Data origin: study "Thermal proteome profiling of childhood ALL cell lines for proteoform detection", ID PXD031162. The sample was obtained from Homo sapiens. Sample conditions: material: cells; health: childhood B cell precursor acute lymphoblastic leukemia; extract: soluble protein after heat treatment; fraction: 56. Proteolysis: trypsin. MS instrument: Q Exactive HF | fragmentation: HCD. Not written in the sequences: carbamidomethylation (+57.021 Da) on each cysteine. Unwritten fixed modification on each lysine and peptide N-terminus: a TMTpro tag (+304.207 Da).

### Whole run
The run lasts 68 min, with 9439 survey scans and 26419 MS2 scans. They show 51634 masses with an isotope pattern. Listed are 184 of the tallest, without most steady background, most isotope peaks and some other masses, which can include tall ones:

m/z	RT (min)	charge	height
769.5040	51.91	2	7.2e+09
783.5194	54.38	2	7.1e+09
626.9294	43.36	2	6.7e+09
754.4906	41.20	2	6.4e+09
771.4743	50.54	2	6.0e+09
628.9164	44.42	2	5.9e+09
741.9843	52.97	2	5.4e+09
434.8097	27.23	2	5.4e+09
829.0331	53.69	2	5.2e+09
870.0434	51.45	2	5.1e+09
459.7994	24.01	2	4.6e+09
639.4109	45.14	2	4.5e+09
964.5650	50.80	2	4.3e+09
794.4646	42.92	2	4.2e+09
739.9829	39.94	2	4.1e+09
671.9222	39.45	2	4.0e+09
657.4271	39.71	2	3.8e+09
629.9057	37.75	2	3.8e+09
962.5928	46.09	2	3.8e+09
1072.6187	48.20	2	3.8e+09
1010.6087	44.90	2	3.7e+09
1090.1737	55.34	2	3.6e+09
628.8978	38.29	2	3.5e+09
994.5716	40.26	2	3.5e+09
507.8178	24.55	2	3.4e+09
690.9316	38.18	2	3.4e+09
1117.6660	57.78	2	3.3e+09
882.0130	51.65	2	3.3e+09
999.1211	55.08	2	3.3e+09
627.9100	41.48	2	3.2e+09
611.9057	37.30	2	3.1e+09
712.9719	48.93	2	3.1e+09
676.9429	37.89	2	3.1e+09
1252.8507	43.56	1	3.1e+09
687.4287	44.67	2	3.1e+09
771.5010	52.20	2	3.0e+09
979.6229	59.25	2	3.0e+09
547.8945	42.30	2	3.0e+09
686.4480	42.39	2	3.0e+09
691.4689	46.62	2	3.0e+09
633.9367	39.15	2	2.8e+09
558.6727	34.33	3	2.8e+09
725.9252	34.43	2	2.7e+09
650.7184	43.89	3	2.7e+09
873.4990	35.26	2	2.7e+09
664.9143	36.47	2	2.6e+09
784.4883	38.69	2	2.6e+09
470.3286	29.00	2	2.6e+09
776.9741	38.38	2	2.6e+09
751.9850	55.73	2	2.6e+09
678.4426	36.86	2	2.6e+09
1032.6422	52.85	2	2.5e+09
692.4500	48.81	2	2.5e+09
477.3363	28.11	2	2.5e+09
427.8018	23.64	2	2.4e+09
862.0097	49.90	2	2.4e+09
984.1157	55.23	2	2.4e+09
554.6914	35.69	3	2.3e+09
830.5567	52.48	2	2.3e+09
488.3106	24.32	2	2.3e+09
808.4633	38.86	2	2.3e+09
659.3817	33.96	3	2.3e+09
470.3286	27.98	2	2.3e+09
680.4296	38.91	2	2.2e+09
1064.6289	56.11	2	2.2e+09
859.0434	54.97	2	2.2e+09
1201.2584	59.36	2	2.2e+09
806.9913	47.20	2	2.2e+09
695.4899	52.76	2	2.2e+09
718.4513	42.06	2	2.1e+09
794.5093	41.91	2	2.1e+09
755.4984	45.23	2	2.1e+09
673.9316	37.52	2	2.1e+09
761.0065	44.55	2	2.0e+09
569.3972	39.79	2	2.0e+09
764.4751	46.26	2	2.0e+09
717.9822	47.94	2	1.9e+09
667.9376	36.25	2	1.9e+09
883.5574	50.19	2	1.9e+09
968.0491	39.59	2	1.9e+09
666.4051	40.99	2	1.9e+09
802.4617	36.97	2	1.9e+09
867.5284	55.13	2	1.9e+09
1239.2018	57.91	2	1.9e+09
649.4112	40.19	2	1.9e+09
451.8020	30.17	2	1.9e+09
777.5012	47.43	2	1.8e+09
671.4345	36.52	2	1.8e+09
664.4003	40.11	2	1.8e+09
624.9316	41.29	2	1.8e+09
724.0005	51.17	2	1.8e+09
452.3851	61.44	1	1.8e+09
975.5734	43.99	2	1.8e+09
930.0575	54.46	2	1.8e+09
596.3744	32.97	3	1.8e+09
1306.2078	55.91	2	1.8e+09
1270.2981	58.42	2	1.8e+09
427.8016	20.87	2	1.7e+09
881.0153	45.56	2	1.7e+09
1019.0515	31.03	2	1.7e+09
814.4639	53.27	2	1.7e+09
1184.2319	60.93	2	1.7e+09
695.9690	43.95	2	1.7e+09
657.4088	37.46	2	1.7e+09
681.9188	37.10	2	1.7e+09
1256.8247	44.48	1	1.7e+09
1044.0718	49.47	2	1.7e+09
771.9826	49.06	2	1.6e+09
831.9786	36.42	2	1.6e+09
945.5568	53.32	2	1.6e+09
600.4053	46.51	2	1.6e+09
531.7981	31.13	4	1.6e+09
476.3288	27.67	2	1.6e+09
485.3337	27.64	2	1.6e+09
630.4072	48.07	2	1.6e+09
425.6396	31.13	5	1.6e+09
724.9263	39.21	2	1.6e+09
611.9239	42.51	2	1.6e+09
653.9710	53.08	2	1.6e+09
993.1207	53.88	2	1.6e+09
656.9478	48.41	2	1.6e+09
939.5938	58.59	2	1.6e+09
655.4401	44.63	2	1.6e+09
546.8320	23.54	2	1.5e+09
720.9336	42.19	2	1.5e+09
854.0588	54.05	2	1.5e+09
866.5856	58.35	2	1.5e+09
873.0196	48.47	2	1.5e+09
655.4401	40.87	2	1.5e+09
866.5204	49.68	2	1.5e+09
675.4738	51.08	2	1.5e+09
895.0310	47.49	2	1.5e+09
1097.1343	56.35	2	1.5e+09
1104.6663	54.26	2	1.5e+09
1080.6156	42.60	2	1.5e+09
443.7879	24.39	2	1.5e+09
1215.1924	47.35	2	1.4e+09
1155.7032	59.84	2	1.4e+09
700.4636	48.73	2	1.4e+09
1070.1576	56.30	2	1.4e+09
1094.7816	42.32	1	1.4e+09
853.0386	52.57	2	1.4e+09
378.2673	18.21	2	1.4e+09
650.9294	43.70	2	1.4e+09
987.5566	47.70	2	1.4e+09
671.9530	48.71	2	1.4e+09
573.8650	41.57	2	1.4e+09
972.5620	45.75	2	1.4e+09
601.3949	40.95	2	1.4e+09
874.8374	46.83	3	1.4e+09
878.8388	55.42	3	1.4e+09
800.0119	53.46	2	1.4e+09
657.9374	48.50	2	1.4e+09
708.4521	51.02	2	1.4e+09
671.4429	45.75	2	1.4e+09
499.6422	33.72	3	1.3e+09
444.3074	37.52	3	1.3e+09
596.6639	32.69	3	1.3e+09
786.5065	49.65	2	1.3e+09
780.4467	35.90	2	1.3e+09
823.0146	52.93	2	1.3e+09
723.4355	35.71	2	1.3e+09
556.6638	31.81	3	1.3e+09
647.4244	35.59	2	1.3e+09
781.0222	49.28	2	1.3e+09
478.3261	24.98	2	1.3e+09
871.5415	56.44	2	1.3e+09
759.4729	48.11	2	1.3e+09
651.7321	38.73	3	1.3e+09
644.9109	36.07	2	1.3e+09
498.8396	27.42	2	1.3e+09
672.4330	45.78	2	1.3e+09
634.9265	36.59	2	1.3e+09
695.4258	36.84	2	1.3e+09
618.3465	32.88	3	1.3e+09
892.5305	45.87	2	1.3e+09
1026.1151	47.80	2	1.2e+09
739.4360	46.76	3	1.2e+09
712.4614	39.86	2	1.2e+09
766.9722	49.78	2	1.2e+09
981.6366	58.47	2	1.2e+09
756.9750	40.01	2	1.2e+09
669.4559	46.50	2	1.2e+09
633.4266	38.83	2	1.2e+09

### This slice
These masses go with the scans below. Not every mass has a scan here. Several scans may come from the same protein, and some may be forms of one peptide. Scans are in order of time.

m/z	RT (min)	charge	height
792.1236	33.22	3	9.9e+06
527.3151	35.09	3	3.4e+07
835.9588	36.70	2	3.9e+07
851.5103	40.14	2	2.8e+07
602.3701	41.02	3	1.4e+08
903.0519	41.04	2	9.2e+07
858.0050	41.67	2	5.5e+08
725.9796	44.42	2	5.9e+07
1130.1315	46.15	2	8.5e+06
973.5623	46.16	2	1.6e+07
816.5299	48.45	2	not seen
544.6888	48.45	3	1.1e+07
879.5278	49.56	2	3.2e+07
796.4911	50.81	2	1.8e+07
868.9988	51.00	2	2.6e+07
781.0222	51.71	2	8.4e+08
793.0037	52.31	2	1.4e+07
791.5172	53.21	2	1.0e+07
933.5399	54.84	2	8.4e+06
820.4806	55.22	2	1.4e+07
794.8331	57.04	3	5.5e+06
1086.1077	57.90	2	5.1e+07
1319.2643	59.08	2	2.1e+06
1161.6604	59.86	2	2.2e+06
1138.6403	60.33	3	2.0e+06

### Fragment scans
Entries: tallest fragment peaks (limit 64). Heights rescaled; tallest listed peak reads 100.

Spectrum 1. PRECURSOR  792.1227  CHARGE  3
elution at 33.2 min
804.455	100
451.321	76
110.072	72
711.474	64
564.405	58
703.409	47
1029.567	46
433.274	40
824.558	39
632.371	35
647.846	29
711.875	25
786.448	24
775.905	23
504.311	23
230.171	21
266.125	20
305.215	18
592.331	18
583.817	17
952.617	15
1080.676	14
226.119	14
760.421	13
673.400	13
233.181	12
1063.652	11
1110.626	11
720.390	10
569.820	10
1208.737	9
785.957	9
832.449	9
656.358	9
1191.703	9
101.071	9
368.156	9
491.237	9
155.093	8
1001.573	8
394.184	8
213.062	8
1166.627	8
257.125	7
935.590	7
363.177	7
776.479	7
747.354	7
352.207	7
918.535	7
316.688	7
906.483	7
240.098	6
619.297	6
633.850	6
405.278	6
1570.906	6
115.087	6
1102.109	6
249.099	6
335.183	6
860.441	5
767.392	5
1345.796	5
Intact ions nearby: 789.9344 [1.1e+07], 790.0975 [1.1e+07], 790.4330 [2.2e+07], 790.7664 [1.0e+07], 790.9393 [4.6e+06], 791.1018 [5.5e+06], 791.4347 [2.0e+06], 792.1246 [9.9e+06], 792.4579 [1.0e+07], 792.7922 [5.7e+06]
Matches:
#1 QAQATPQHQQQLFLK 99%
Source protein: AP2-associated protein kinase 1 (AAK1, Q2M2I8)
Identified fragments: 804.455 is b5, 451.321 is y1, 110.072 is imm H, 711.474 is y3, 564.405 is y2, 703.409 is b4, 1029.567 is b7, 433.274 is b1, 824.558 is y4, 632.371 is b3, 647.846 is b9 2+, 711.875 is b10 2+, 786.448 is precursor-NH3 3+, 775.905 is b11 2+, 504.311 is b2, 266.125 is internal-QH, 305.215 is intact tag, 583.817 is b8 2+, 952.617 is y5, 1080.676 is y6, 226.119 is internal-PQ, 673.400 is y8 2+, 1063.652 is y6-NH3, 1208.737 is y7, 785.957 is y10 2+, 832.449 is b12 2+, 1191.703 is y7-NH3, 101.071 is imm Q, 491.237 is internal-PQHQ, 1001.573 is a7, 394.184 is internal-QHQ, 1166.627 is b8, 257.125 is internal-QQ, 935.590 is y5-NH3, 363.177 is internal-PQH, 747.354 is internal-PQHQQQ, 619.297 is internal-PQHQQ, 405.278 is a1, 1570.906 is y10, 767.392 is b11-NH3 2+, 1345.796 is y8

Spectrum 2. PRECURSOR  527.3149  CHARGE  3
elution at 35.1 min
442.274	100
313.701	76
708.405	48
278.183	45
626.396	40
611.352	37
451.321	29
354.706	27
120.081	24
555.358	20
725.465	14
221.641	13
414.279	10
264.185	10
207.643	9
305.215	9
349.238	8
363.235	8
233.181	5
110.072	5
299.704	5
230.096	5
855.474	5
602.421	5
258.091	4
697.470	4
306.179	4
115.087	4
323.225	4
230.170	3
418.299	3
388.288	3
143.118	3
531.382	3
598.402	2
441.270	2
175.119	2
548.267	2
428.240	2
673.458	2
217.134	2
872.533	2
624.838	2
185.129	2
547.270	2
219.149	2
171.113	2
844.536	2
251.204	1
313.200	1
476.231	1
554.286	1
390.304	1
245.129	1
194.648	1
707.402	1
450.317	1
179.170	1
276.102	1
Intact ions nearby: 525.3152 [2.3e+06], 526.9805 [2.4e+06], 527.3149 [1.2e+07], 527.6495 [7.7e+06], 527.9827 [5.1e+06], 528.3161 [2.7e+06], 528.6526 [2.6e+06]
Matches:
#1 HIAVFPCK 99%
Source protein: Eukaryotic translation initiation factor 5B (EIF5B, O60841)
Identified fragments: 442.274 is b1, 313.701 is b3 2+, 708.405 is y3, 278.183 is b2 2+, 626.396 is b3, 611.352 is y2, 451.321 is y1, 354.706 is y3 2+, 120.081 is imm F, 555.358 is b2, 725.465 is b4, 221.641 is b1 2+, 414.279 is a1, 305.215 is intact tag, 363.235 is b4 2+, 110.072 is imm H, 230.096 is internal-PC-CO, 855.474 is y4, 258.091 is internal-PC, 697.470 is a4, 306.179 is y2 2+, 143.118 is internal-AV-CO, 598.402 is a3, 428.240 is y4 2+, 217.134 is internal-FP-CO, 872.533 is b5, 185.129 is internal-IA, 171.113 is internal-AV, 844.536 is a5, 245.129 is internal-FP

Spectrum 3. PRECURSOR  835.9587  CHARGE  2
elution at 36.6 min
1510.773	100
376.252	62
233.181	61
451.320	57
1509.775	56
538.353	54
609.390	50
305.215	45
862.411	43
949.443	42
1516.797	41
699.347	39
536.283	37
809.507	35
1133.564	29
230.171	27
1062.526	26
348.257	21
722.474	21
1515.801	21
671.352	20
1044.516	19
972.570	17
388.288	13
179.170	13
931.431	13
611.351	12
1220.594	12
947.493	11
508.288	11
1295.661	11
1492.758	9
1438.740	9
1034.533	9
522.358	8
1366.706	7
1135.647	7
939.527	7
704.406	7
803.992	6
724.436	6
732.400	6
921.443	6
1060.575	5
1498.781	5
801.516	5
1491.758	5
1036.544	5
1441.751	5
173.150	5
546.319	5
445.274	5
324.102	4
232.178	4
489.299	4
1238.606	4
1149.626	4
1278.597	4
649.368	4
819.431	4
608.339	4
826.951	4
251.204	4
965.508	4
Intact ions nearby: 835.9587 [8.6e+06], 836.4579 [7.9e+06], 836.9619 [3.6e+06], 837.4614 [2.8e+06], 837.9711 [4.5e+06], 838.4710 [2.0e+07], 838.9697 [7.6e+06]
Matches:
#1 ACYYSLASK 99%
Source protein: Tyrosine-protein kinase ZAP-70 (ZAP70, P43403)
Identified fragments: 376.252 is b1, 451.320 is y1, 538.353 is y2, 609.390 is y3, 305.215 is intact tag, 862.411 is b4, 949.443 is b5, 699.347 is b3, 536.283 is b2, 809.507 is y5, 1133.564 is b7, 1062.526 is b6, 348.257 is a1, 722.474 is y4, 671.352 is a3, 1044.516 is b6-H2O, 972.570 is y6, 931.431 is b5-H2O, 1220.594 is b8, 508.288 is a2, 1295.661 is y8, 1034.533 is a6, 921.443 is a5, 324.102 is internal-CY, 826.951 is precursor-H2O 2+

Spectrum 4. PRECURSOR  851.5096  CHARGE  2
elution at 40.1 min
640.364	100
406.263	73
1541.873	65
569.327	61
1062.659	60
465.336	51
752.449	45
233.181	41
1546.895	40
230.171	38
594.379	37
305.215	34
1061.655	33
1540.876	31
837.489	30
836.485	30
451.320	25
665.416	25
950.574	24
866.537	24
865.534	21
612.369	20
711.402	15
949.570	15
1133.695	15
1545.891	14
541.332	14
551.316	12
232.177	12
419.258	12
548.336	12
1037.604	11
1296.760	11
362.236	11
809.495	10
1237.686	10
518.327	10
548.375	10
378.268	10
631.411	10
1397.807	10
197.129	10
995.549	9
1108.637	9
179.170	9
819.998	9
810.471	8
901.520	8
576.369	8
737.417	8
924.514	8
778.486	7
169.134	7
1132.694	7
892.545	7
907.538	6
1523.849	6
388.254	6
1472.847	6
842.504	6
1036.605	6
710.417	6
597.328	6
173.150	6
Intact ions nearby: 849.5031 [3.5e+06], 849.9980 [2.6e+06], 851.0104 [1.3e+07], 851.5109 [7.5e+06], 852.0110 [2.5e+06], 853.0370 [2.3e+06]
Matches:
#1 TAAYVNAIE[Methyl]K 90%
Source protein: Glutamate dehydrogenase 2, mitochondrial (GLUD2, P49448) (or a close relative)
Identified fragments: 640.364 is y9-NH3 2+, 406.263 is b1, 569.327 is y7-NH3 2+, 594.379 is y2, 305.215 is intact tag, 451.320 is y1, 711.402 is b4, 548.336 is b3, 1296.760 is y9, 378.268 is a1, 995.549 is b7, 1108.637 is b8, 810.471 is b5, 576.369 is y2-H2O, 924.514 is b6, 892.545 is y5, 842.504 is precursor-H2O 2+

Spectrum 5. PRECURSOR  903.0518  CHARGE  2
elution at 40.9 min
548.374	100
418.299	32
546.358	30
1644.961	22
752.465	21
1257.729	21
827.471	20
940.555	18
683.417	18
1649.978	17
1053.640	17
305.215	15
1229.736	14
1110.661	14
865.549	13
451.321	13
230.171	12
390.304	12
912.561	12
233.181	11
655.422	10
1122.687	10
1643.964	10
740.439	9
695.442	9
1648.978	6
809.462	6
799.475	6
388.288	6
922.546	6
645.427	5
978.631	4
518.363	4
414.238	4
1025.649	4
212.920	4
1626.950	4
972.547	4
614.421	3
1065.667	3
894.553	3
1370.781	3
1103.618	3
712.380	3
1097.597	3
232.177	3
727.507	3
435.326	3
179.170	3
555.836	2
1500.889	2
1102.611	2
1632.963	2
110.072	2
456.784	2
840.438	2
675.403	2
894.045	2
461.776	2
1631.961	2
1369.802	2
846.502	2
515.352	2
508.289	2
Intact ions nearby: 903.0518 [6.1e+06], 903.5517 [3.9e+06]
Matches:
#1 LQHGSILGFPK 99%
Source protein: Glutamate dehydrogenase 2, mitochondrial (GLUD2, P49448) (or a close relative)
Identified fragments: 548.374 is y2, 418.299 is b1, 546.358 is b2, 752.465 is y4, 1257.729 is b9, 827.471 is b5, 940.555 is b6, 683.417 is b3, 1053.640 is b7, 305.215 is intact tag, 1229.736 is a9, 1110.661 is b8, 865.549 is y5, 451.321 is y1, 390.304 is a1, 912.561 is a6, 655.422 is a3, 1122.687 is y8, 740.439 is b4, 695.442 is y3, 809.462 is b5-H2O, 799.475 is a5, 922.546 is b6-H2O, 978.631 is y6, 518.363 is a2, 414.238 is b5 2+, 1025.649 is a7, 1065.667 is y7, 894.553 is precursor-H2O 2+ isotope, 1370.781 is y10-NH3, 555.836 is b8 2+, 110.072 is imm H, 894.045 is precursor-H2O 2+, 461.776 is b6-H2O 2+, 1369.802 is y10-H2O

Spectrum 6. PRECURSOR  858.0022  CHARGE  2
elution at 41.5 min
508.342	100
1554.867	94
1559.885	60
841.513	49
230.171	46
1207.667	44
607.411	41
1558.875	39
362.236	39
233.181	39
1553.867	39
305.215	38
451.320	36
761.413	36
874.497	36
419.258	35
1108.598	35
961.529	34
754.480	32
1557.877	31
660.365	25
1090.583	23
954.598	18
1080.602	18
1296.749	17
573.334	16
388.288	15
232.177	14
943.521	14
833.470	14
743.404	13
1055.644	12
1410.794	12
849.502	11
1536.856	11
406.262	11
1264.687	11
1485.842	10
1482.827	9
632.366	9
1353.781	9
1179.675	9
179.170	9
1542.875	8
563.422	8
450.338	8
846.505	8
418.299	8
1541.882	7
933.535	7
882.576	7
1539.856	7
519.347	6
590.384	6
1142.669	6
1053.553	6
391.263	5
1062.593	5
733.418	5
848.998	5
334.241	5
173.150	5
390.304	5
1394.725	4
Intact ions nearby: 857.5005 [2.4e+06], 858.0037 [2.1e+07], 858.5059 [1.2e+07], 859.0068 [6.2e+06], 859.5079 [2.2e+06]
Matches:
#1 GGPGSTLSFVGK 99%
Source protein: Telomerase RNA component interacting RNase (TRIR, Q9BQ61)
Identified fragments: 508.342 is y2, 841.513 is y5, 1207.667 is b10, 607.411 is y3, 362.236 is b1, 305.215 is intact tag, 451.320 is y1, 761.413 is b6, 874.497 is b7, 419.258 is b2, 1108.598 is b9, 961.529 is b8, 754.480 is y4, 660.365 is b5, 1090.583 is b9-H2O, 954.598 is y6, 1080.602 is a9, 1296.749 is y10, 573.334 is b4, 943.521 is b8-H2O, 743.404 is b6-H2O, 1055.644 is y7, 1264.687 is b11, 632.366 is a5, 1353.781 is y11, 1179.675 is a10, 846.505 is a7, 933.535 is a8, 590.384 is y3-NH3, 1142.669 is y8, 391.263 is a2, 733.418 is a6, 848.998 is precursor-H2O 2+, 334.241 is a1

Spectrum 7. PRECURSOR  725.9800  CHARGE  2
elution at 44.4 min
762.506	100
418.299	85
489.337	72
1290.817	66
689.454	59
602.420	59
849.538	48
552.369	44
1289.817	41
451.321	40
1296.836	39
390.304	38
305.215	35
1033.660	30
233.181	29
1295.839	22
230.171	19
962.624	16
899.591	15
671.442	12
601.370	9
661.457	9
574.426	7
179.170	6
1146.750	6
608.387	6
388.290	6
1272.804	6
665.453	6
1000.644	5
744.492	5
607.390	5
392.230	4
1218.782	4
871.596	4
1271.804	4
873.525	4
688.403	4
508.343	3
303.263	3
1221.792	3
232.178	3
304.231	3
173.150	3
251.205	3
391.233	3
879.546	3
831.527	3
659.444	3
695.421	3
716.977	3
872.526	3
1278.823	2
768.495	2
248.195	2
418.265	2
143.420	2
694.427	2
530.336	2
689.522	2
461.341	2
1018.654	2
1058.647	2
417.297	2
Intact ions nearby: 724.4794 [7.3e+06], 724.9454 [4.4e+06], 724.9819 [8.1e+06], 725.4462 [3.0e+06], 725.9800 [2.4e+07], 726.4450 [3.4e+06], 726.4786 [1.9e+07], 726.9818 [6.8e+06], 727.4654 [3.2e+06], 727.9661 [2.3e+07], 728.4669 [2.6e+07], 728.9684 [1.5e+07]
Matches:
#1 IALSPITK 99%
Source protein: Nuclear pore complex protein Nup133 (NUP133, Q8WUM0)
Identified fragments: 762.506 is y4, 418.299 is b1, 489.337 is b2, 689.454 is b4, 602.420 is b3, 849.538 is y5, 552.369 is y2, 451.321 is y1, 390.304 is a1, 305.215 is intact tag, 1033.660 is y7, 962.624 is y6, 899.591 is b6, 671.442 is b4-H2O, 661.457 is a4, 574.426 is a3, 665.453 is y3, 1000.644 is b7, 744.492 is y4-H2O, 871.596 is a6, 831.527 is y5-H2O, 716.977 is precursor-H2O 2+, 768.495 is b5-H2O, 461.341 is a2

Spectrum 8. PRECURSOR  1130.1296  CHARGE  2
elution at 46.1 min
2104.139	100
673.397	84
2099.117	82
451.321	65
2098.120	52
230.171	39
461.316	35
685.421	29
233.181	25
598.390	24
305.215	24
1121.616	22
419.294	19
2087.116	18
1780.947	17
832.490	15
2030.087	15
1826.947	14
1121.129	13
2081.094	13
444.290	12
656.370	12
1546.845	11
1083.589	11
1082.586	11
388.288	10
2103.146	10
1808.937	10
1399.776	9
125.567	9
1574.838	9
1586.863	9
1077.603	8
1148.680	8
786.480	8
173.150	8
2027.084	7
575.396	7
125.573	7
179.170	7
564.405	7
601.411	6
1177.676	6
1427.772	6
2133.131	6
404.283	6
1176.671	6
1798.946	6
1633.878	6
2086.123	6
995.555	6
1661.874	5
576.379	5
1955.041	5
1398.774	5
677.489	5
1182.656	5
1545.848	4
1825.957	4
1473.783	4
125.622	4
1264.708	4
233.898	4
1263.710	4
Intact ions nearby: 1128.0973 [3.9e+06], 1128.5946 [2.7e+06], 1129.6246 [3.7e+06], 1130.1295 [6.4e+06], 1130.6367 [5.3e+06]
Matches:
#1 RPDIYQVSYFSFK with an M+1 precursor 98%
Source protein: AP2-associated protein kinase 1 (AAK1, Q2M2I8)
Identified fragments: 673.397 is b3, 451.321 is y1, 461.316 is b1, 685.421 is y3, 598.390 is y2, 305.215 is intact tag, 832.490 is y4, 656.370 is b3-NH3, 1083.589 is y6 isotope, 1082.586 is y6, 1077.603 is b6, 1148.680 is a7, 786.480 is b4, 1177.676 is b7 isotope, 1176.671 is b7, 995.555 is y5, 1264.708 is b8 isotope, 1263.710 is b8

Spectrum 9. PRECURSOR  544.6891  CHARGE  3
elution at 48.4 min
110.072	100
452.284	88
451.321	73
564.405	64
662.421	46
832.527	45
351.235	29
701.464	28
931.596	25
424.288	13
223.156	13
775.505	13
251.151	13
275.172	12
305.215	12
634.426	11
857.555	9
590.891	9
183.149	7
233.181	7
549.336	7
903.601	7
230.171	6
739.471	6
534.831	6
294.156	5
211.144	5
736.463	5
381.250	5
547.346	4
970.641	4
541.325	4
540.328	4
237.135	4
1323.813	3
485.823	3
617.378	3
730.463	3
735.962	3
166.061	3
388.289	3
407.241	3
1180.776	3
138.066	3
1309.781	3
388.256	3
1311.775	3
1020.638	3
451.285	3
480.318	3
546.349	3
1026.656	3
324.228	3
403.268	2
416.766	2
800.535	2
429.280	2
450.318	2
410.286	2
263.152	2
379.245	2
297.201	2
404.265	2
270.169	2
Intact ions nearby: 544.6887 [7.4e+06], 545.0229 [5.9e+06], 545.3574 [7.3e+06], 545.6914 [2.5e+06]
Matches:
#1 FPILGVHLK 99%
Source protein: RAS guanyl-releasing protein 2 (RASGRP2, Q7LDG7)
Identified fragments: 110.072 is imm H, 452.284 is b1, 451.321 is y1, 564.405 is y2, 662.421 is b3, 832.527 is b5, 351.235 is y3 2+, 701.464 is y3, 931.596 is b6, 424.288 is a1, 223.156 is internal-HL-CO, 775.505 is b4, 251.151 is internal-HL, 305.215 is intact tag, 634.426 is a3, 857.555 is y5, 590.891 is y8 2+, 183.149 is internal-PI-CO, 549.336 is b2, 903.601 is a6, 534.831 is b7 2+, 294.156 is internal-GVH, 211.144 is internal-PI, 381.250 is internal-PILG, 970.641 is y6, 237.135 is internal-VH, 485.823 is y6 2+, 617.378 is internal-PILGVH, 407.241 is internal-LGVH, 1180.776 is y8, 480.318 is internal-PILGV, 324.228 is internal-PIL, 800.535 is y4, 429.280 is y5 2+

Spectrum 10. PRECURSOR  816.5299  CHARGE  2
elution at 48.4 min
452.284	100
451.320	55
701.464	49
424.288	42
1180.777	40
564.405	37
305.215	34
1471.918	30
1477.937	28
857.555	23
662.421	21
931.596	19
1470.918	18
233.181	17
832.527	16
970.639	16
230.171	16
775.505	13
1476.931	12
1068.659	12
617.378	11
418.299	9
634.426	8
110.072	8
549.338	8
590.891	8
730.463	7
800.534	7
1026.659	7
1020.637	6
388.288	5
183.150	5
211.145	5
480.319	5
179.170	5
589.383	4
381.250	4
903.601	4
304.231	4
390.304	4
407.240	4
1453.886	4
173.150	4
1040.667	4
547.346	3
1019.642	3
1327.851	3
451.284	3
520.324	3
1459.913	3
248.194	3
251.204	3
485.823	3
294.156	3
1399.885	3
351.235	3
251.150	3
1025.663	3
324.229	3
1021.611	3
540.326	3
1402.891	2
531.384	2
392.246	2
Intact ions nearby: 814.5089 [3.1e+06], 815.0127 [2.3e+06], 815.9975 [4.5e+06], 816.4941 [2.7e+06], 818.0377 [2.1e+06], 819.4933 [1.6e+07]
Same neutral mass as scan 9, in a different charge state and at about the same time. The peaks in common include scan 9's y2, y3, y4, y5, y6, y6 2+, y8 and y8 2+.
Matches:
#1 FPILGVHLK 99%
Source protein: RAS guanyl-releasing protein 2 (RASGRP2, Q7LDG7)
Identified fragments: 452.284 is b1, 451.320 is y1, 701.464 is y3, 424.288 is a1, 1180.777 is y8, 564.405 is y2, 305.215 is intact tag, 857.555 is y5, 662.421 is b3, 931.596 is b6, 832.527 is b5, 970.639 is y6, 775.505 is b4, 1068.659 is b7, 617.378 is internal-PILGVH, 634.426 is a3, 110.072 is imm H, 549.338 is b2, 590.891 is y8 2+, 800.534 is y4, 183.150 is internal-PI-CO, 211.145 is internal-PI, 480.319 is internal-PILGV, 381.250 is internal-PILG, 903.601 is a6, 407.240 is internal-LGVH, 1040.667 is a7, 485.823 is y6 2+, 294.156 is internal-GVH, 251.150 is internal-HL, 324.229 is internal-PIL

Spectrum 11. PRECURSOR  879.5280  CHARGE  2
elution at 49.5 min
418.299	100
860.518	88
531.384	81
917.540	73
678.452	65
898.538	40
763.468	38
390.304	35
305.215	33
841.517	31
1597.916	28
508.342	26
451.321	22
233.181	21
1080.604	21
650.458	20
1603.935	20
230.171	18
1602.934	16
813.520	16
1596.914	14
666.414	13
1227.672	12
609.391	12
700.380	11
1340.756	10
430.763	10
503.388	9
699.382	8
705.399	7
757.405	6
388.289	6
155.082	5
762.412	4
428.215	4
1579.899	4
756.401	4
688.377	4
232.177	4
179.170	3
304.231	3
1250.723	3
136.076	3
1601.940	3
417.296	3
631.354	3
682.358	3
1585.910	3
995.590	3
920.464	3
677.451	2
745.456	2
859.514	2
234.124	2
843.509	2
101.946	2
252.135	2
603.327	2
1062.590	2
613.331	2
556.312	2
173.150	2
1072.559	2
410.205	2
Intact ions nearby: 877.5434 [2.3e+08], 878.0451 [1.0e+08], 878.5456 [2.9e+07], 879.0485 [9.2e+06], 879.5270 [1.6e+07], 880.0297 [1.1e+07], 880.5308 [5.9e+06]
Matches:
#1 LLFYGPPGTGK 99%
Source protein: Replication factor C subunit 4 (RFC4, P35249)
Identified fragments: 418.299 is b1, 860.518 is y6, 531.384 is b2, 917.540 is y7, 678.452 is b3, 898.538 is b5, 763.468 is y5, 390.304 is a1, 305.215 is intact tag, 841.517 is b4, 508.342 is y2, 451.321 is y1, 1080.604 is y8, 650.458 is a3, 813.520 is a4, 666.414 is y4, 1227.672 is y9, 609.391 is y3, 1340.756 is y10, 430.763 is y6 2+, 503.388 is a2, 155.082 is internal-GP, 1250.723 is b9, 136.076 is imm Y, 995.590 is b6, 745.456 is y5-H2O, 252.135 is internal-GPP, 1062.590 is y8-H2O, 410.205 is internal-PPGTG

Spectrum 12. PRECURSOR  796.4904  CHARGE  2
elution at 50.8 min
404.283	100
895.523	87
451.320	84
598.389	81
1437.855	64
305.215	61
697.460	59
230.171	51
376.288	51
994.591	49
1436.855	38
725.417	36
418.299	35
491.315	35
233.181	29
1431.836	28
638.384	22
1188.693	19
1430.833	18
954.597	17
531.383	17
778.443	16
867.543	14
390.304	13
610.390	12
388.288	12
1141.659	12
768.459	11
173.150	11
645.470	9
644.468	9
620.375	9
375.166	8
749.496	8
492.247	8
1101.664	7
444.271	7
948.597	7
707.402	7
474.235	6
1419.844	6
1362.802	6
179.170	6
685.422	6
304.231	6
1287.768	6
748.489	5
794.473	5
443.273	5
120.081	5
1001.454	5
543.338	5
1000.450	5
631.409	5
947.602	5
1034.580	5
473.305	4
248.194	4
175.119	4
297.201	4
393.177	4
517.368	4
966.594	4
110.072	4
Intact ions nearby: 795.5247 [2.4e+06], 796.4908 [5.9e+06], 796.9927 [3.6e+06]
Matches:
#1 VSFSAVVFK 99%
Source protein: Fermitin family homolog 1 (FERMT1, Q9BQL6)
Identified fragments: 404.283 is b1, 895.523 is b6, 451.320 is y1, 598.389 is y2, 305.215 is intact tag, 697.460 is y3, 376.288 is a1, 994.591 is b7, 725.417 is b4, 491.315 is b2, 638.384 is b3, 1188.693 is y8, 954.597 is y6, 778.443 is b5-H2O, 610.390 is a3, 1141.659 is b8, 620.375 is b3-H2O, 1101.664 is y7, 707.402 is b4-H2O, 120.081 is imm F, 473.305 is b2-H2O, 393.177 is internal-SFSA, 966.594 is a7

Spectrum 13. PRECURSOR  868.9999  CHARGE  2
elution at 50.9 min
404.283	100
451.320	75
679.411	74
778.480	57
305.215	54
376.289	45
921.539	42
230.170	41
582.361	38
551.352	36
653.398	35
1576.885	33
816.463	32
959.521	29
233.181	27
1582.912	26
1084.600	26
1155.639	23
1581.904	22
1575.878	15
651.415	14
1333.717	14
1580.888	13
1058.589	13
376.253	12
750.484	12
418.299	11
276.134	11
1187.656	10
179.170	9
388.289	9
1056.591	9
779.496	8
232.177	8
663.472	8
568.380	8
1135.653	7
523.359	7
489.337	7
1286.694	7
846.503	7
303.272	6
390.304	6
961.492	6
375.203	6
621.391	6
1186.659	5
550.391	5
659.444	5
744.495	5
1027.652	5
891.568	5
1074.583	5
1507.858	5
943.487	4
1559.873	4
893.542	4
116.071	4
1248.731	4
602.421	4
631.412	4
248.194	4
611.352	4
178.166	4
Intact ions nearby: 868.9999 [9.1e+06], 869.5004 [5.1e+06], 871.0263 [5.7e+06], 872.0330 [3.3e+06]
Matches:
#1 VFQVE[Methyl]YAMK 90%
Source protein: Proteasome subunit alpha type-3 (PSMA3, P25788)
Identified fragments: 404.283 is b1, 451.320 is y1, 679.411 is b3, 778.480 is b4, 305.215 is intact tag, 376.289 is a1, 921.539 is b5, 582.361 is y2, 551.352 is b2, 653.398 is y3, 816.463 is y4, 959.521 is y5, 1084.600 is b6, 1155.639 is b7, 651.415 is a3, 1333.717 is y8, 1058.589 is y6, 750.484 is a4, 276.134 is internal-FQ, 523.359 is a2, 375.203 is internal-FQV, 1186.659 is y7, 893.542 is a5

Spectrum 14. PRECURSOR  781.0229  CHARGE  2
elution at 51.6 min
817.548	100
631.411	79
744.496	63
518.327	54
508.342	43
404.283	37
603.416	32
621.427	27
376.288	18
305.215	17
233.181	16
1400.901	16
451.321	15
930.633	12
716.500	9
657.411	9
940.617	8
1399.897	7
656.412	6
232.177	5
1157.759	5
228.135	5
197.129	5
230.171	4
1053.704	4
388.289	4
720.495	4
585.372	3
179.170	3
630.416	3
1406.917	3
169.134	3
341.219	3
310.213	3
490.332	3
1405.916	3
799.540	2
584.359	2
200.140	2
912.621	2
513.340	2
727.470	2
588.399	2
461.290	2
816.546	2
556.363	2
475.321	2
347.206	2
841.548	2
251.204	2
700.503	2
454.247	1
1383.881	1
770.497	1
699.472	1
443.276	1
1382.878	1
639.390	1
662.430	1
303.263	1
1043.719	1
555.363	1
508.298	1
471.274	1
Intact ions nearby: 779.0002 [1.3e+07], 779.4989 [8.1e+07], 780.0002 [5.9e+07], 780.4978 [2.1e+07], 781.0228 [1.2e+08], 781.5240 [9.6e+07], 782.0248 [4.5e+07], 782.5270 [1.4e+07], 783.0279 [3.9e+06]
Matches:
#1 VNIIPVIGK 99%
Source protein: Septin-1 (SEPTIN1, Q8WYJ6)
Identified fragments: 817.548 is y5, 631.411 is b3, 744.496 is b4, 518.327 is b2, 508.342 is y2, 404.283 is b1, 603.416 is a3, 621.427 is y3, 376.288 is a1, 305.215 is intact tag, 451.321 is y1, 930.633 is y6, 716.500 is a4, 940.617 is b6, 1157.759 is y8, 228.135 is internal-NI, 197.129 is internal-PV, 1053.704 is b7, 720.495 is y4, 169.134 is internal-PV-CO, 341.219 is internal-NII, 310.213 is internal-IPV, 490.332 is a2, 200.140 is internal-NI-CO, 912.621 is a6, 727.470 is b4-NH3, 841.548 is b5, 1043.719 is y7

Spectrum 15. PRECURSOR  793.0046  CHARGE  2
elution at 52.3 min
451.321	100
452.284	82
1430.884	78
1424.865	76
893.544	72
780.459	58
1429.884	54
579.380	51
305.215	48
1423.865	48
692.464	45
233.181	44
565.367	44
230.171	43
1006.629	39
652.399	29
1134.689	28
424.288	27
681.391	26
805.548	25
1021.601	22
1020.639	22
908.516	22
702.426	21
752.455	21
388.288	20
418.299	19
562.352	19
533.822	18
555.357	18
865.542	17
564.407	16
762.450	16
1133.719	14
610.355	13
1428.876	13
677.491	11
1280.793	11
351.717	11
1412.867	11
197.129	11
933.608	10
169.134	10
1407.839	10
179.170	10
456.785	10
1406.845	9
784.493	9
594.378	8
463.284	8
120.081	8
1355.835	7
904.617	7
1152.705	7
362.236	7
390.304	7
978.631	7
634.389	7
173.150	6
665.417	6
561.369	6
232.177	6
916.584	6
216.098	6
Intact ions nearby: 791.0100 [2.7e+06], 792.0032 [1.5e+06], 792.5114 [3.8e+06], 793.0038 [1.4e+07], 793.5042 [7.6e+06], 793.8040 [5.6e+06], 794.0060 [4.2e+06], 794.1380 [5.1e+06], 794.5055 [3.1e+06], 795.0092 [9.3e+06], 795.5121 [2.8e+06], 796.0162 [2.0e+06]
Matches:
#1 FLSQLIQK 99%
Source protein: RNA helicase aquarius (AQR, O60306)
Identified fragments: 451.321 is y1, 452.284 is b1, 893.544 is b5, 780.459 is b4, 579.380 is y2, 305.215 is intact tag, 692.464 is y3, 565.367 is b2, 1006.629 is b6, 652.399 is b3, 1134.689 is b7, 424.288 is a1, 805.548 is y4, 1020.639 is y6, 562.352 is y2-NH3, 762.450 is b4-H2O, 1133.719 is y7, 933.608 is y5, 784.493 is precursor-NH3 2+, 120.081 is imm F, 978.631 is a6, 634.389 is b3-H2O, 561.369 is y2-H2O, 916.584 is y5-NH3, 216.098 is internal-SQ

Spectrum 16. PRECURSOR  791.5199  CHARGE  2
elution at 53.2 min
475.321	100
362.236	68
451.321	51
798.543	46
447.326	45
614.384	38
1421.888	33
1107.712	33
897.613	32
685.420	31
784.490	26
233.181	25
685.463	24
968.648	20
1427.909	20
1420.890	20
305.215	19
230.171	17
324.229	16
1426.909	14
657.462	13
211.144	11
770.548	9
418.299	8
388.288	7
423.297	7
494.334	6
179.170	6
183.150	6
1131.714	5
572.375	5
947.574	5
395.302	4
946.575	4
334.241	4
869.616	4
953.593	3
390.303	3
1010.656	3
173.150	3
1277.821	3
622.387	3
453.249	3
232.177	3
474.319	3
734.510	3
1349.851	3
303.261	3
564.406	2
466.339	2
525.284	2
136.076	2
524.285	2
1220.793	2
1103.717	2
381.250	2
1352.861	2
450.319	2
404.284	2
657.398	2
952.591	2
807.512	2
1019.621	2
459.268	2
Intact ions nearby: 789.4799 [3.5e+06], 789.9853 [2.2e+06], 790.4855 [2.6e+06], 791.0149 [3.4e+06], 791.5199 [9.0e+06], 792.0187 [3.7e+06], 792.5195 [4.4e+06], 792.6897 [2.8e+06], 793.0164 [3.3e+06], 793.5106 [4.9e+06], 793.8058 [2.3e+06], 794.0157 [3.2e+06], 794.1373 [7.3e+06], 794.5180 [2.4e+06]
Matches:
#1 GLPLLVAYK 99%
Source protein: Eukaryotic translation initiation factor 5B (EIF5B, O60841)
Identified fragments: 475.321 is b2, 362.236 is b1, 451.321 is y1, 798.543 is b5, 447.326 is a2, 614.384 is y2, 1107.712 is y7, 897.613 is b6, 685.420 is y3, 784.490 is y4, 685.463 is b4, 968.648 is b7, 305.215 is intact tag, 324.229 is internal-LPL, 657.462 is a4, 211.144 is internal-LP, 770.548 is a5, 423.297 is internal-PLLV, 494.334 is internal-PLLVA, 183.150 is internal-LP-CO, 1131.714 is b8, 572.375 is b3, 334.241 is a1, 869.616 is a6, 1010.656 is y6, 136.076 is imm Y, 1220.793 is y8, 1103.717 is a8, 657.398 is internal-PLLVAY

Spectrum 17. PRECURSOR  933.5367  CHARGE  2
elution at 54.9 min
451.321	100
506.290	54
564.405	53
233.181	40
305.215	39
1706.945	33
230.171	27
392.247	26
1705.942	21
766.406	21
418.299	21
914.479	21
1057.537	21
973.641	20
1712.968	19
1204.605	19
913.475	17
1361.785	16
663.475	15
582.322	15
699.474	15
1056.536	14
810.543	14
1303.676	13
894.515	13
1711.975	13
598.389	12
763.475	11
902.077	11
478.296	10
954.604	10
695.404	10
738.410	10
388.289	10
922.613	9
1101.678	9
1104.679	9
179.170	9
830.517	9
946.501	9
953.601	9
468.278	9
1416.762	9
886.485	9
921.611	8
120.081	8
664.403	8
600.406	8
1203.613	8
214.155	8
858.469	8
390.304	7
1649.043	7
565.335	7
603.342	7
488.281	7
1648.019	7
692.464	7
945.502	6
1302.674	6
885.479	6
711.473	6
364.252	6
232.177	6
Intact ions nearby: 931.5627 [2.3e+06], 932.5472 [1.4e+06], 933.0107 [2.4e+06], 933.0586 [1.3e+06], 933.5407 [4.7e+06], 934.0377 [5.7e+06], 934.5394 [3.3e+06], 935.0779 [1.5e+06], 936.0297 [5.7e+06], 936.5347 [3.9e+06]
Matches:
#1 SNPYFE[Methyl]FVLK 90%
Source protein: Nuclear pore complex protein Nup133 (NUP133, Q8WUM0)
Identified fragments: 451.321 is y1, 506.290 is b2, 564.405 is y2, 305.215 is intact tag, 392.247 is b1, 766.406 is b4, 913.475 is b5, 663.475 is y3, 1056.536 is b6, 810.543 is y4, 478.296 is a2, 954.604 is y5 isotope, 738.410 is a4, 953.601 is y5, 120.081 is imm F, 1203.613 is b7, 603.342 is b3, 488.281 is b2-H2O, 1302.674 is b8, 885.479 is a5, 364.252 is a1

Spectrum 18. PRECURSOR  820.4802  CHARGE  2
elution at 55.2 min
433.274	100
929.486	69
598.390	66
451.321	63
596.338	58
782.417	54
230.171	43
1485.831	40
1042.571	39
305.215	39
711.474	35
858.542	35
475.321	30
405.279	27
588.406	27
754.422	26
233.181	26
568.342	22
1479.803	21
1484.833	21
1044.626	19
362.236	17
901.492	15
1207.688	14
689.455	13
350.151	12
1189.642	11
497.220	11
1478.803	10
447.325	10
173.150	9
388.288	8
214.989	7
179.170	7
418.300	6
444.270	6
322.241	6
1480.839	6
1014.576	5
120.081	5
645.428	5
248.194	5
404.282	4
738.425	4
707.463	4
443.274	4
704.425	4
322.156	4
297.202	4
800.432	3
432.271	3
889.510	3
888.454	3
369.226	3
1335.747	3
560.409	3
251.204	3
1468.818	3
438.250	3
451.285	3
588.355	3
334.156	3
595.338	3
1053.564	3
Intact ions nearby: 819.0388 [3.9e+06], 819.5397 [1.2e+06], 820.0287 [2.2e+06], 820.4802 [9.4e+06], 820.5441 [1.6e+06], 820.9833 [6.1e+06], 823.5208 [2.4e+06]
Matches:
#1 QYWFIFK 99%
Source protein: Fermitin family homolog 1 (FERMT1, Q9BQL6)
Identified fragments: 433.274 is b1, 929.486 is b4, 598.390 is y2, 451.321 is y1, 596.338 is b2, 782.417 is b3, 1042.571 is b5, 305.215 is intact tag, 711.474 is y3, 858.542 is y4, 405.279 is a1, 754.422 is a3, 568.342 is a2, 1044.626 is y5, 901.492 is a4, 1207.688 is y6, 350.151 is internal-YW, 1189.642 is b6, 497.220 is internal-YWF, 1014.576 is a5, 120.081 is imm F, 322.156 is internal-YW-CO, 334.156 is internal-WF

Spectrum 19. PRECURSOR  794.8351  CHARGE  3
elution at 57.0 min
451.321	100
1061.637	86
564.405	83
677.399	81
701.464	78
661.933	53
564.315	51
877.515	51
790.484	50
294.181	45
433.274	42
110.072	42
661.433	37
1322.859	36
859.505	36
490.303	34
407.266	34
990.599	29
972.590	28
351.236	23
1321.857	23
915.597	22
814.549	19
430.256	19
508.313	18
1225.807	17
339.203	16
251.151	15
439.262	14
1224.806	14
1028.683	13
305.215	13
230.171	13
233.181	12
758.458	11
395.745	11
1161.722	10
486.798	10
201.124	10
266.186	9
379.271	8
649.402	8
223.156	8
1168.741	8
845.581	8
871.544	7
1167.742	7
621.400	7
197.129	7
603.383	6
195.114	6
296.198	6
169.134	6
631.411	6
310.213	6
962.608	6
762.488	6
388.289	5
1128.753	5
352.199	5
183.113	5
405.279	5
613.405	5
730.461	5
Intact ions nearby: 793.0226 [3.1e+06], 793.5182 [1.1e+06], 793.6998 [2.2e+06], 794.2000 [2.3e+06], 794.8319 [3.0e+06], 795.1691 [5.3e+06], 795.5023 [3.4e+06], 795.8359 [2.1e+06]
Matches:
#1 QMLISLAPPVLTLHLK 99%
Source protein: Isoform 3 of Ubiquitin carboxyl-terminal hydrolase 16 (USP16, Q9Y5T5-3) (or a close relative)
Identified fragments: 451.321 is y1, 1061.637 is b7, 564.405 is y2, 677.399 is b3, 701.464 is y3, 661.933 is y9 2+ isotope, 564.315 is b2, 877.515 is b5, 790.484 is b4, 294.181 is internal-PPV, 433.274 is b1, 110.072 is imm H, 661.433 is y9 2+, 1322.859 is y9 isotope, 859.505 is b5-H2O, 407.266 is internal-PPVL, 990.599 is b6, 972.590 is b6-H2O, 351.236 is y3 2+, 1321.857 is y9, 915.597 is y5, 814.549 is y4, 508.313 is internal-PPVLT, 1225.807 is y8 isotope, 251.151 is internal-LH, 1224.806 is y8, 1028.683 is y6, 305.215 is intact tag, 201.124 is internal-IS, 649.402 is a3, 223.156 is internal-LH-CO, 621.400 is internal-PPVLTL, 197.129 is internal-PV, 195.114 is internal-PP, 169.134 is internal-PV-CO, 310.213 is internal-PVL, 962.608 is a6, 762.488 is a4, 352.199 is internal-TLH, 183.113 is internal-IS-H2O, 405.279 is a1

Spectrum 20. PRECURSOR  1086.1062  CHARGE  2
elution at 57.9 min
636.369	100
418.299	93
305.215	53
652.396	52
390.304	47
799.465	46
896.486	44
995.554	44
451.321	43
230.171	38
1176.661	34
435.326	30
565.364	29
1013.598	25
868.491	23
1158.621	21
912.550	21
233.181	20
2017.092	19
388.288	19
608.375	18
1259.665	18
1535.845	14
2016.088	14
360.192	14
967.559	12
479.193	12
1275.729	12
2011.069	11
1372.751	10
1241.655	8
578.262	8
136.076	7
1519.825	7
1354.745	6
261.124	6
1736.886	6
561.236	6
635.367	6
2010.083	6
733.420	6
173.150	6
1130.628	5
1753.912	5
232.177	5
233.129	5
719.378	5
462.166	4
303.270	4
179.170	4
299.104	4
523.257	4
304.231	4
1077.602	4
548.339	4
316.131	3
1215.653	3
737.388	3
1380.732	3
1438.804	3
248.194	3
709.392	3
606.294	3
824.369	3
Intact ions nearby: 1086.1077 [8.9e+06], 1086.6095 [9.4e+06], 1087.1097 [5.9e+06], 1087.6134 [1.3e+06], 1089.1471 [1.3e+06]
Matches:
#1 IW[Dioxidation]PYVYTLFSNK 90%
Source protein: Adenylate kinase 4, mitochondrial (AK4, P27144)
Identified fragments: 636.369 is b2, 418.299 is b1, 305.215 is intact tag, 652.396 is y3, 390.304 is a1, 799.465 is y4, 896.486 is b4, 995.554 is b5, 451.321 is y1, 1176.661 is y7, 565.364 is y2, 1013.598 is y6, 868.491 is a4, 1158.621 is b6, 912.550 is y5, 608.375 is a2, 1259.665 is b7, 1535.845 is y10, 360.192 is internal-PYV, 967.559 is a5, 479.193 is internal-W[Dioxidation]PY, 1275.729 is y8, 1372.751 is b8, 1241.655 is b7-H2O, 578.262 is internal-W[Dioxidation]PYV, 136.076 is imm Y, 1519.825 is b9, 1354.745 is b8-H2O, 261.124 is internal-PY, 1736.886 is y11-NH3, 635.367 is y3-NH3, 733.420 is b3, 1130.628 is a6, 1753.912 is y11, 233.129 is internal-PY-CO, 523.257 is internal-PYVY, 1077.602 is precursor-NH3 2+, 548.339 is y2-NH3, 316.131 is internal-W[Dioxidation]P, 737.388 is internal-PYVYTL, 1438.804 is y9

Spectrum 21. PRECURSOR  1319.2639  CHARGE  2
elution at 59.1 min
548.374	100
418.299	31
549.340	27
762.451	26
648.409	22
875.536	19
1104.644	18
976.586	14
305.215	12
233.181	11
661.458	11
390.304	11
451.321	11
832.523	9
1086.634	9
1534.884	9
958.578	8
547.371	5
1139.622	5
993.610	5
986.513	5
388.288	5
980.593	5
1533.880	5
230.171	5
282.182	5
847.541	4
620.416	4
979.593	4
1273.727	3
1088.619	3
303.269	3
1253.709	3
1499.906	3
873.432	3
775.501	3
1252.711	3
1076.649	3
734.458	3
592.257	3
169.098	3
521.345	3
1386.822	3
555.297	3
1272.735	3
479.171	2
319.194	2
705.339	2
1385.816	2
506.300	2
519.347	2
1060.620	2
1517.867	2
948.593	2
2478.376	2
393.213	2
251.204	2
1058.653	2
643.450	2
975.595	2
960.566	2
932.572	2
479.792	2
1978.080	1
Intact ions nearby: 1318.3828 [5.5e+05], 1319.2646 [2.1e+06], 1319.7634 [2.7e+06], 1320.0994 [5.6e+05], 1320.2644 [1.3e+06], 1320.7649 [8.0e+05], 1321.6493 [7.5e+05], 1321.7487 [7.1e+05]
Matches:
#1 LMVNLTQPALLCFGNLPK 99%
Source protein: Protein timeless homolog (TIMELESS, Q9UNS1)
Identified fragments: 548.374 is y2, 418.299 is b1, 549.340 is b2, 762.451 is b4, 648.409 is b3, 875.536 is b5, 1104.644 is b7, 976.586 is b6, 305.215 is intact tag, 661.458 is y3, 390.304 is a1, 451.321 is y1, 832.523 is y5, 1086.634 is b7-H2O, 958.578 is b6-H2O, 1139.622 is y7, 1533.880 is y11, 282.182 is internal-PAL, 847.541 is a5, 620.416 is a3, 979.593 is y6, 1253.709 is y8 isotope, 775.501 is y4, 1252.711 is y8, 1076.649 is a7, 734.458 is a4, 169.098 is internal-PA, 521.345 is a2, 1386.822 is b10 isotope, 555.297 is internal-PALLC, 1272.735 is b9, 479.171 is internal-CFGN, 1385.816 is b10, 948.593 is a6, 643.450 is y3-H2O

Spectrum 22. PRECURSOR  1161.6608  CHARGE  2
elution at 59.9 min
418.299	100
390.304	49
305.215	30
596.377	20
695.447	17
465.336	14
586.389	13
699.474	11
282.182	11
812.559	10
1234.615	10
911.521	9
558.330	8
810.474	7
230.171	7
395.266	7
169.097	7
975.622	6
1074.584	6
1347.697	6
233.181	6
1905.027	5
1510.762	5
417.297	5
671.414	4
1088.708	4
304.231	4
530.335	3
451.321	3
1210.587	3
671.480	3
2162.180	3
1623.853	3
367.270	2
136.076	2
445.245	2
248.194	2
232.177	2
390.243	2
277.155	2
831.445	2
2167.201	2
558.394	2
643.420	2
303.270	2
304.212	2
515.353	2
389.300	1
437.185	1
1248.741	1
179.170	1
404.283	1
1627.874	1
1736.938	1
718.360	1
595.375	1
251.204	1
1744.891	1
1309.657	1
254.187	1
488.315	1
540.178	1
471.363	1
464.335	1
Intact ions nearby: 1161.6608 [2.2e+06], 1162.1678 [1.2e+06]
Matches: no confident match

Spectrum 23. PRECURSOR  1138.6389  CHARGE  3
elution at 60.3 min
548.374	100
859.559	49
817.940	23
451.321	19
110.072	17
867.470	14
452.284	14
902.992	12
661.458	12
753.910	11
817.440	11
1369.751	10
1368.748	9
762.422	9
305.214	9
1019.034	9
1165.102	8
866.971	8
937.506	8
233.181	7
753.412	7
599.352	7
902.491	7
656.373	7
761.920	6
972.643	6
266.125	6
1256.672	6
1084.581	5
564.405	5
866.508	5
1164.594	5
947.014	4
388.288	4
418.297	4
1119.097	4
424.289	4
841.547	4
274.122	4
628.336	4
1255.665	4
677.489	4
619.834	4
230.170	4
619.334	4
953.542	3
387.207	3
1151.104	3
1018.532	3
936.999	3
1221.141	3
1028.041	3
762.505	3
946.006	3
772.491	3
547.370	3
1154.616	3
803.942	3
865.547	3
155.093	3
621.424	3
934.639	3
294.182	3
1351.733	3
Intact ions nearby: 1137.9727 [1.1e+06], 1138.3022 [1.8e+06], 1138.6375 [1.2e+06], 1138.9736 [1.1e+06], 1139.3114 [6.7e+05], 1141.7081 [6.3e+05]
Matches:
#1 FFGPLSSNTLHQVASYLCLLPTLPK with an M+2 precursor 85%
#2 FFGPLSSNTLHQ[Deamidated]VASYLCLLPTLPK with an M+1 precursor 15%
The 1 Da shift has two readings: isotope or deamidation.
Source protein: RNA helicase aquarius (AQR, O60306)
Identified fragments (first sequence): 548.374 is y2, 859.559 is y5, 817.940 is b12 2+ isotope, 451.321 is y1, 110.072 is imm H, 867.470 is b13 2+ isotope, 452.284 is b1, 902.992 is b14 2+ isotope, 661.458 is y3, 817.440 is b12 2+, 1369.751 is b10 isotope, 1368.748 is b10, 305.214 is intact tag, 1019.034 is b16-NH3 2+, 866.971 is b13 2+, 937.506 is b15-H2O 2+ isotope, 599.352 is b2, 902.491 is b14 2+, 656.373 is b3, 972.643 is y6, 266.125 is internal-HQ, 1256.672 is b9 isotope, 866.508 is b5, 424.289 is a1, 841.547 is y5-H2O, 274.122 is internal-LC, 1255.665 is b9, 953.542 is b6, 387.207 is internal-LCL, 1018.532 is b16-H2O 2+, 936.999 is b15-H2O 2+, 762.505 is y4, 946.006 is b15 2+, 1154.616 is b8, 1351.733 is b10-NH3

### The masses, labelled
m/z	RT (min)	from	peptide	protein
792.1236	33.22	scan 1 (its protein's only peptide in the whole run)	QAQATPQHQQQLFLK	AAK1 (rests on one peptide)
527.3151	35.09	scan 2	HIAVFPCK	EIF5B
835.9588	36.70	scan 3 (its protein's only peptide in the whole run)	ACYYSLASK	ZAP70 (rests on one peptide)
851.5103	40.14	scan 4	TAAYVNAIE[Methyl]K	GLUD2 (or a close relative)
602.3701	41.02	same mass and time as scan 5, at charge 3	LQHGSILGFPK	GLUD2 (or a close relative)
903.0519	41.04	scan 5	LQHGSILGFPK	GLUD2 (or a close relative)
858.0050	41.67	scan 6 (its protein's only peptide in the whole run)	GGPGSTLSFVGK	TRIR (rests on one peptide)
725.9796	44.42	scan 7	IALSPITK	NUP133
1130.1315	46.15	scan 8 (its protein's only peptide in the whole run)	RPDIYQVSYFSFK with an M+1 precursor	AAK1 (rests on one peptide)
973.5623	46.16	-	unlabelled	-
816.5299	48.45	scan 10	FPILGVHLK	RASGRP2
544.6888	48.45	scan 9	FPILGVHLK	RASGRP2
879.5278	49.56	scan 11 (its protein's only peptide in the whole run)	LLFYGPPGTGK	RFC4 (rests on one peptide)
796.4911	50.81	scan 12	VSFSAVVFK	FERMT1
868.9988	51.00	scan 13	VFQVE[Methyl]YAMK	PSMA3
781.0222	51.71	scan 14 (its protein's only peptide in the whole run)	VNIIPVIGK	SEPTIN1 (rests on one peptide)
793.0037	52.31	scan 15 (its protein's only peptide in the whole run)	FLSQLIQK	AQR (rests on one peptide)
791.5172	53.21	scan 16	GLPLLVAYK	EIF5B
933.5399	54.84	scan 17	SNPYFE[Methyl]FVLK	NUP133
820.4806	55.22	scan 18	QYWFIFK	FERMT1
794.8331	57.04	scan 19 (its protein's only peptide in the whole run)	QMLISLAPPVLTLHLK	USP16 (or a close relative) (rests on one peptide)
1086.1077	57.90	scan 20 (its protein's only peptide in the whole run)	IW[Dioxidation]PYVYTLFSNK	AK4 (rests on one peptide)
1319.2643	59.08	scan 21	LMVNLTQPALLCFGNLPK	TIMELESS
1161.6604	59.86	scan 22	unlabelled	-
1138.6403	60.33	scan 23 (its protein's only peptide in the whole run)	FFGPLSSNTLHQVASYLCLLPTLPK with an M+2 precursor	AQR (rests on one peptide)

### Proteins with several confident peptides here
- Scans 1 and 8: 2 peptides of AP2-associated protein kinase 1 (AAK1, Q2M2I8). These scans cover residues 301-313 and 456-470 of its 961 residues.
- Scans 2 and 16: 2 peptides of Eukaryotic translation initiation factor 5B (EIF5B, O60841). These scans cover residues 944-952 and 1086-1093 of its 1220 residues.
- Scans 4 and 5: 2 peptides of Glutamate dehydrogenase 2, mitochondrial (GLUD2, P49448). These scans cover residues 353-363 and 536-545 of its 558 residues. Each could also come from a close relative.
- Scans 7 and 17: 2 peptides of Nuclear pore complex protein Nup133 (NUP133, Q8WUM0). These scans cover residues 128-135 and 1136-1145 of its 1156 residues.
- Scans 12 and 18: 2 peptides of Fermitin family homolog 1 (FERMT1, Q9BQL6). These scans cover residues 111-119 and 391-397 of its 677 residues.
- Scans 15 and 23: 2 peptides of RNA helicase aquarius (AQR, O60306). These scans cover residues 221-228 and 368-392 of its 1485 residues.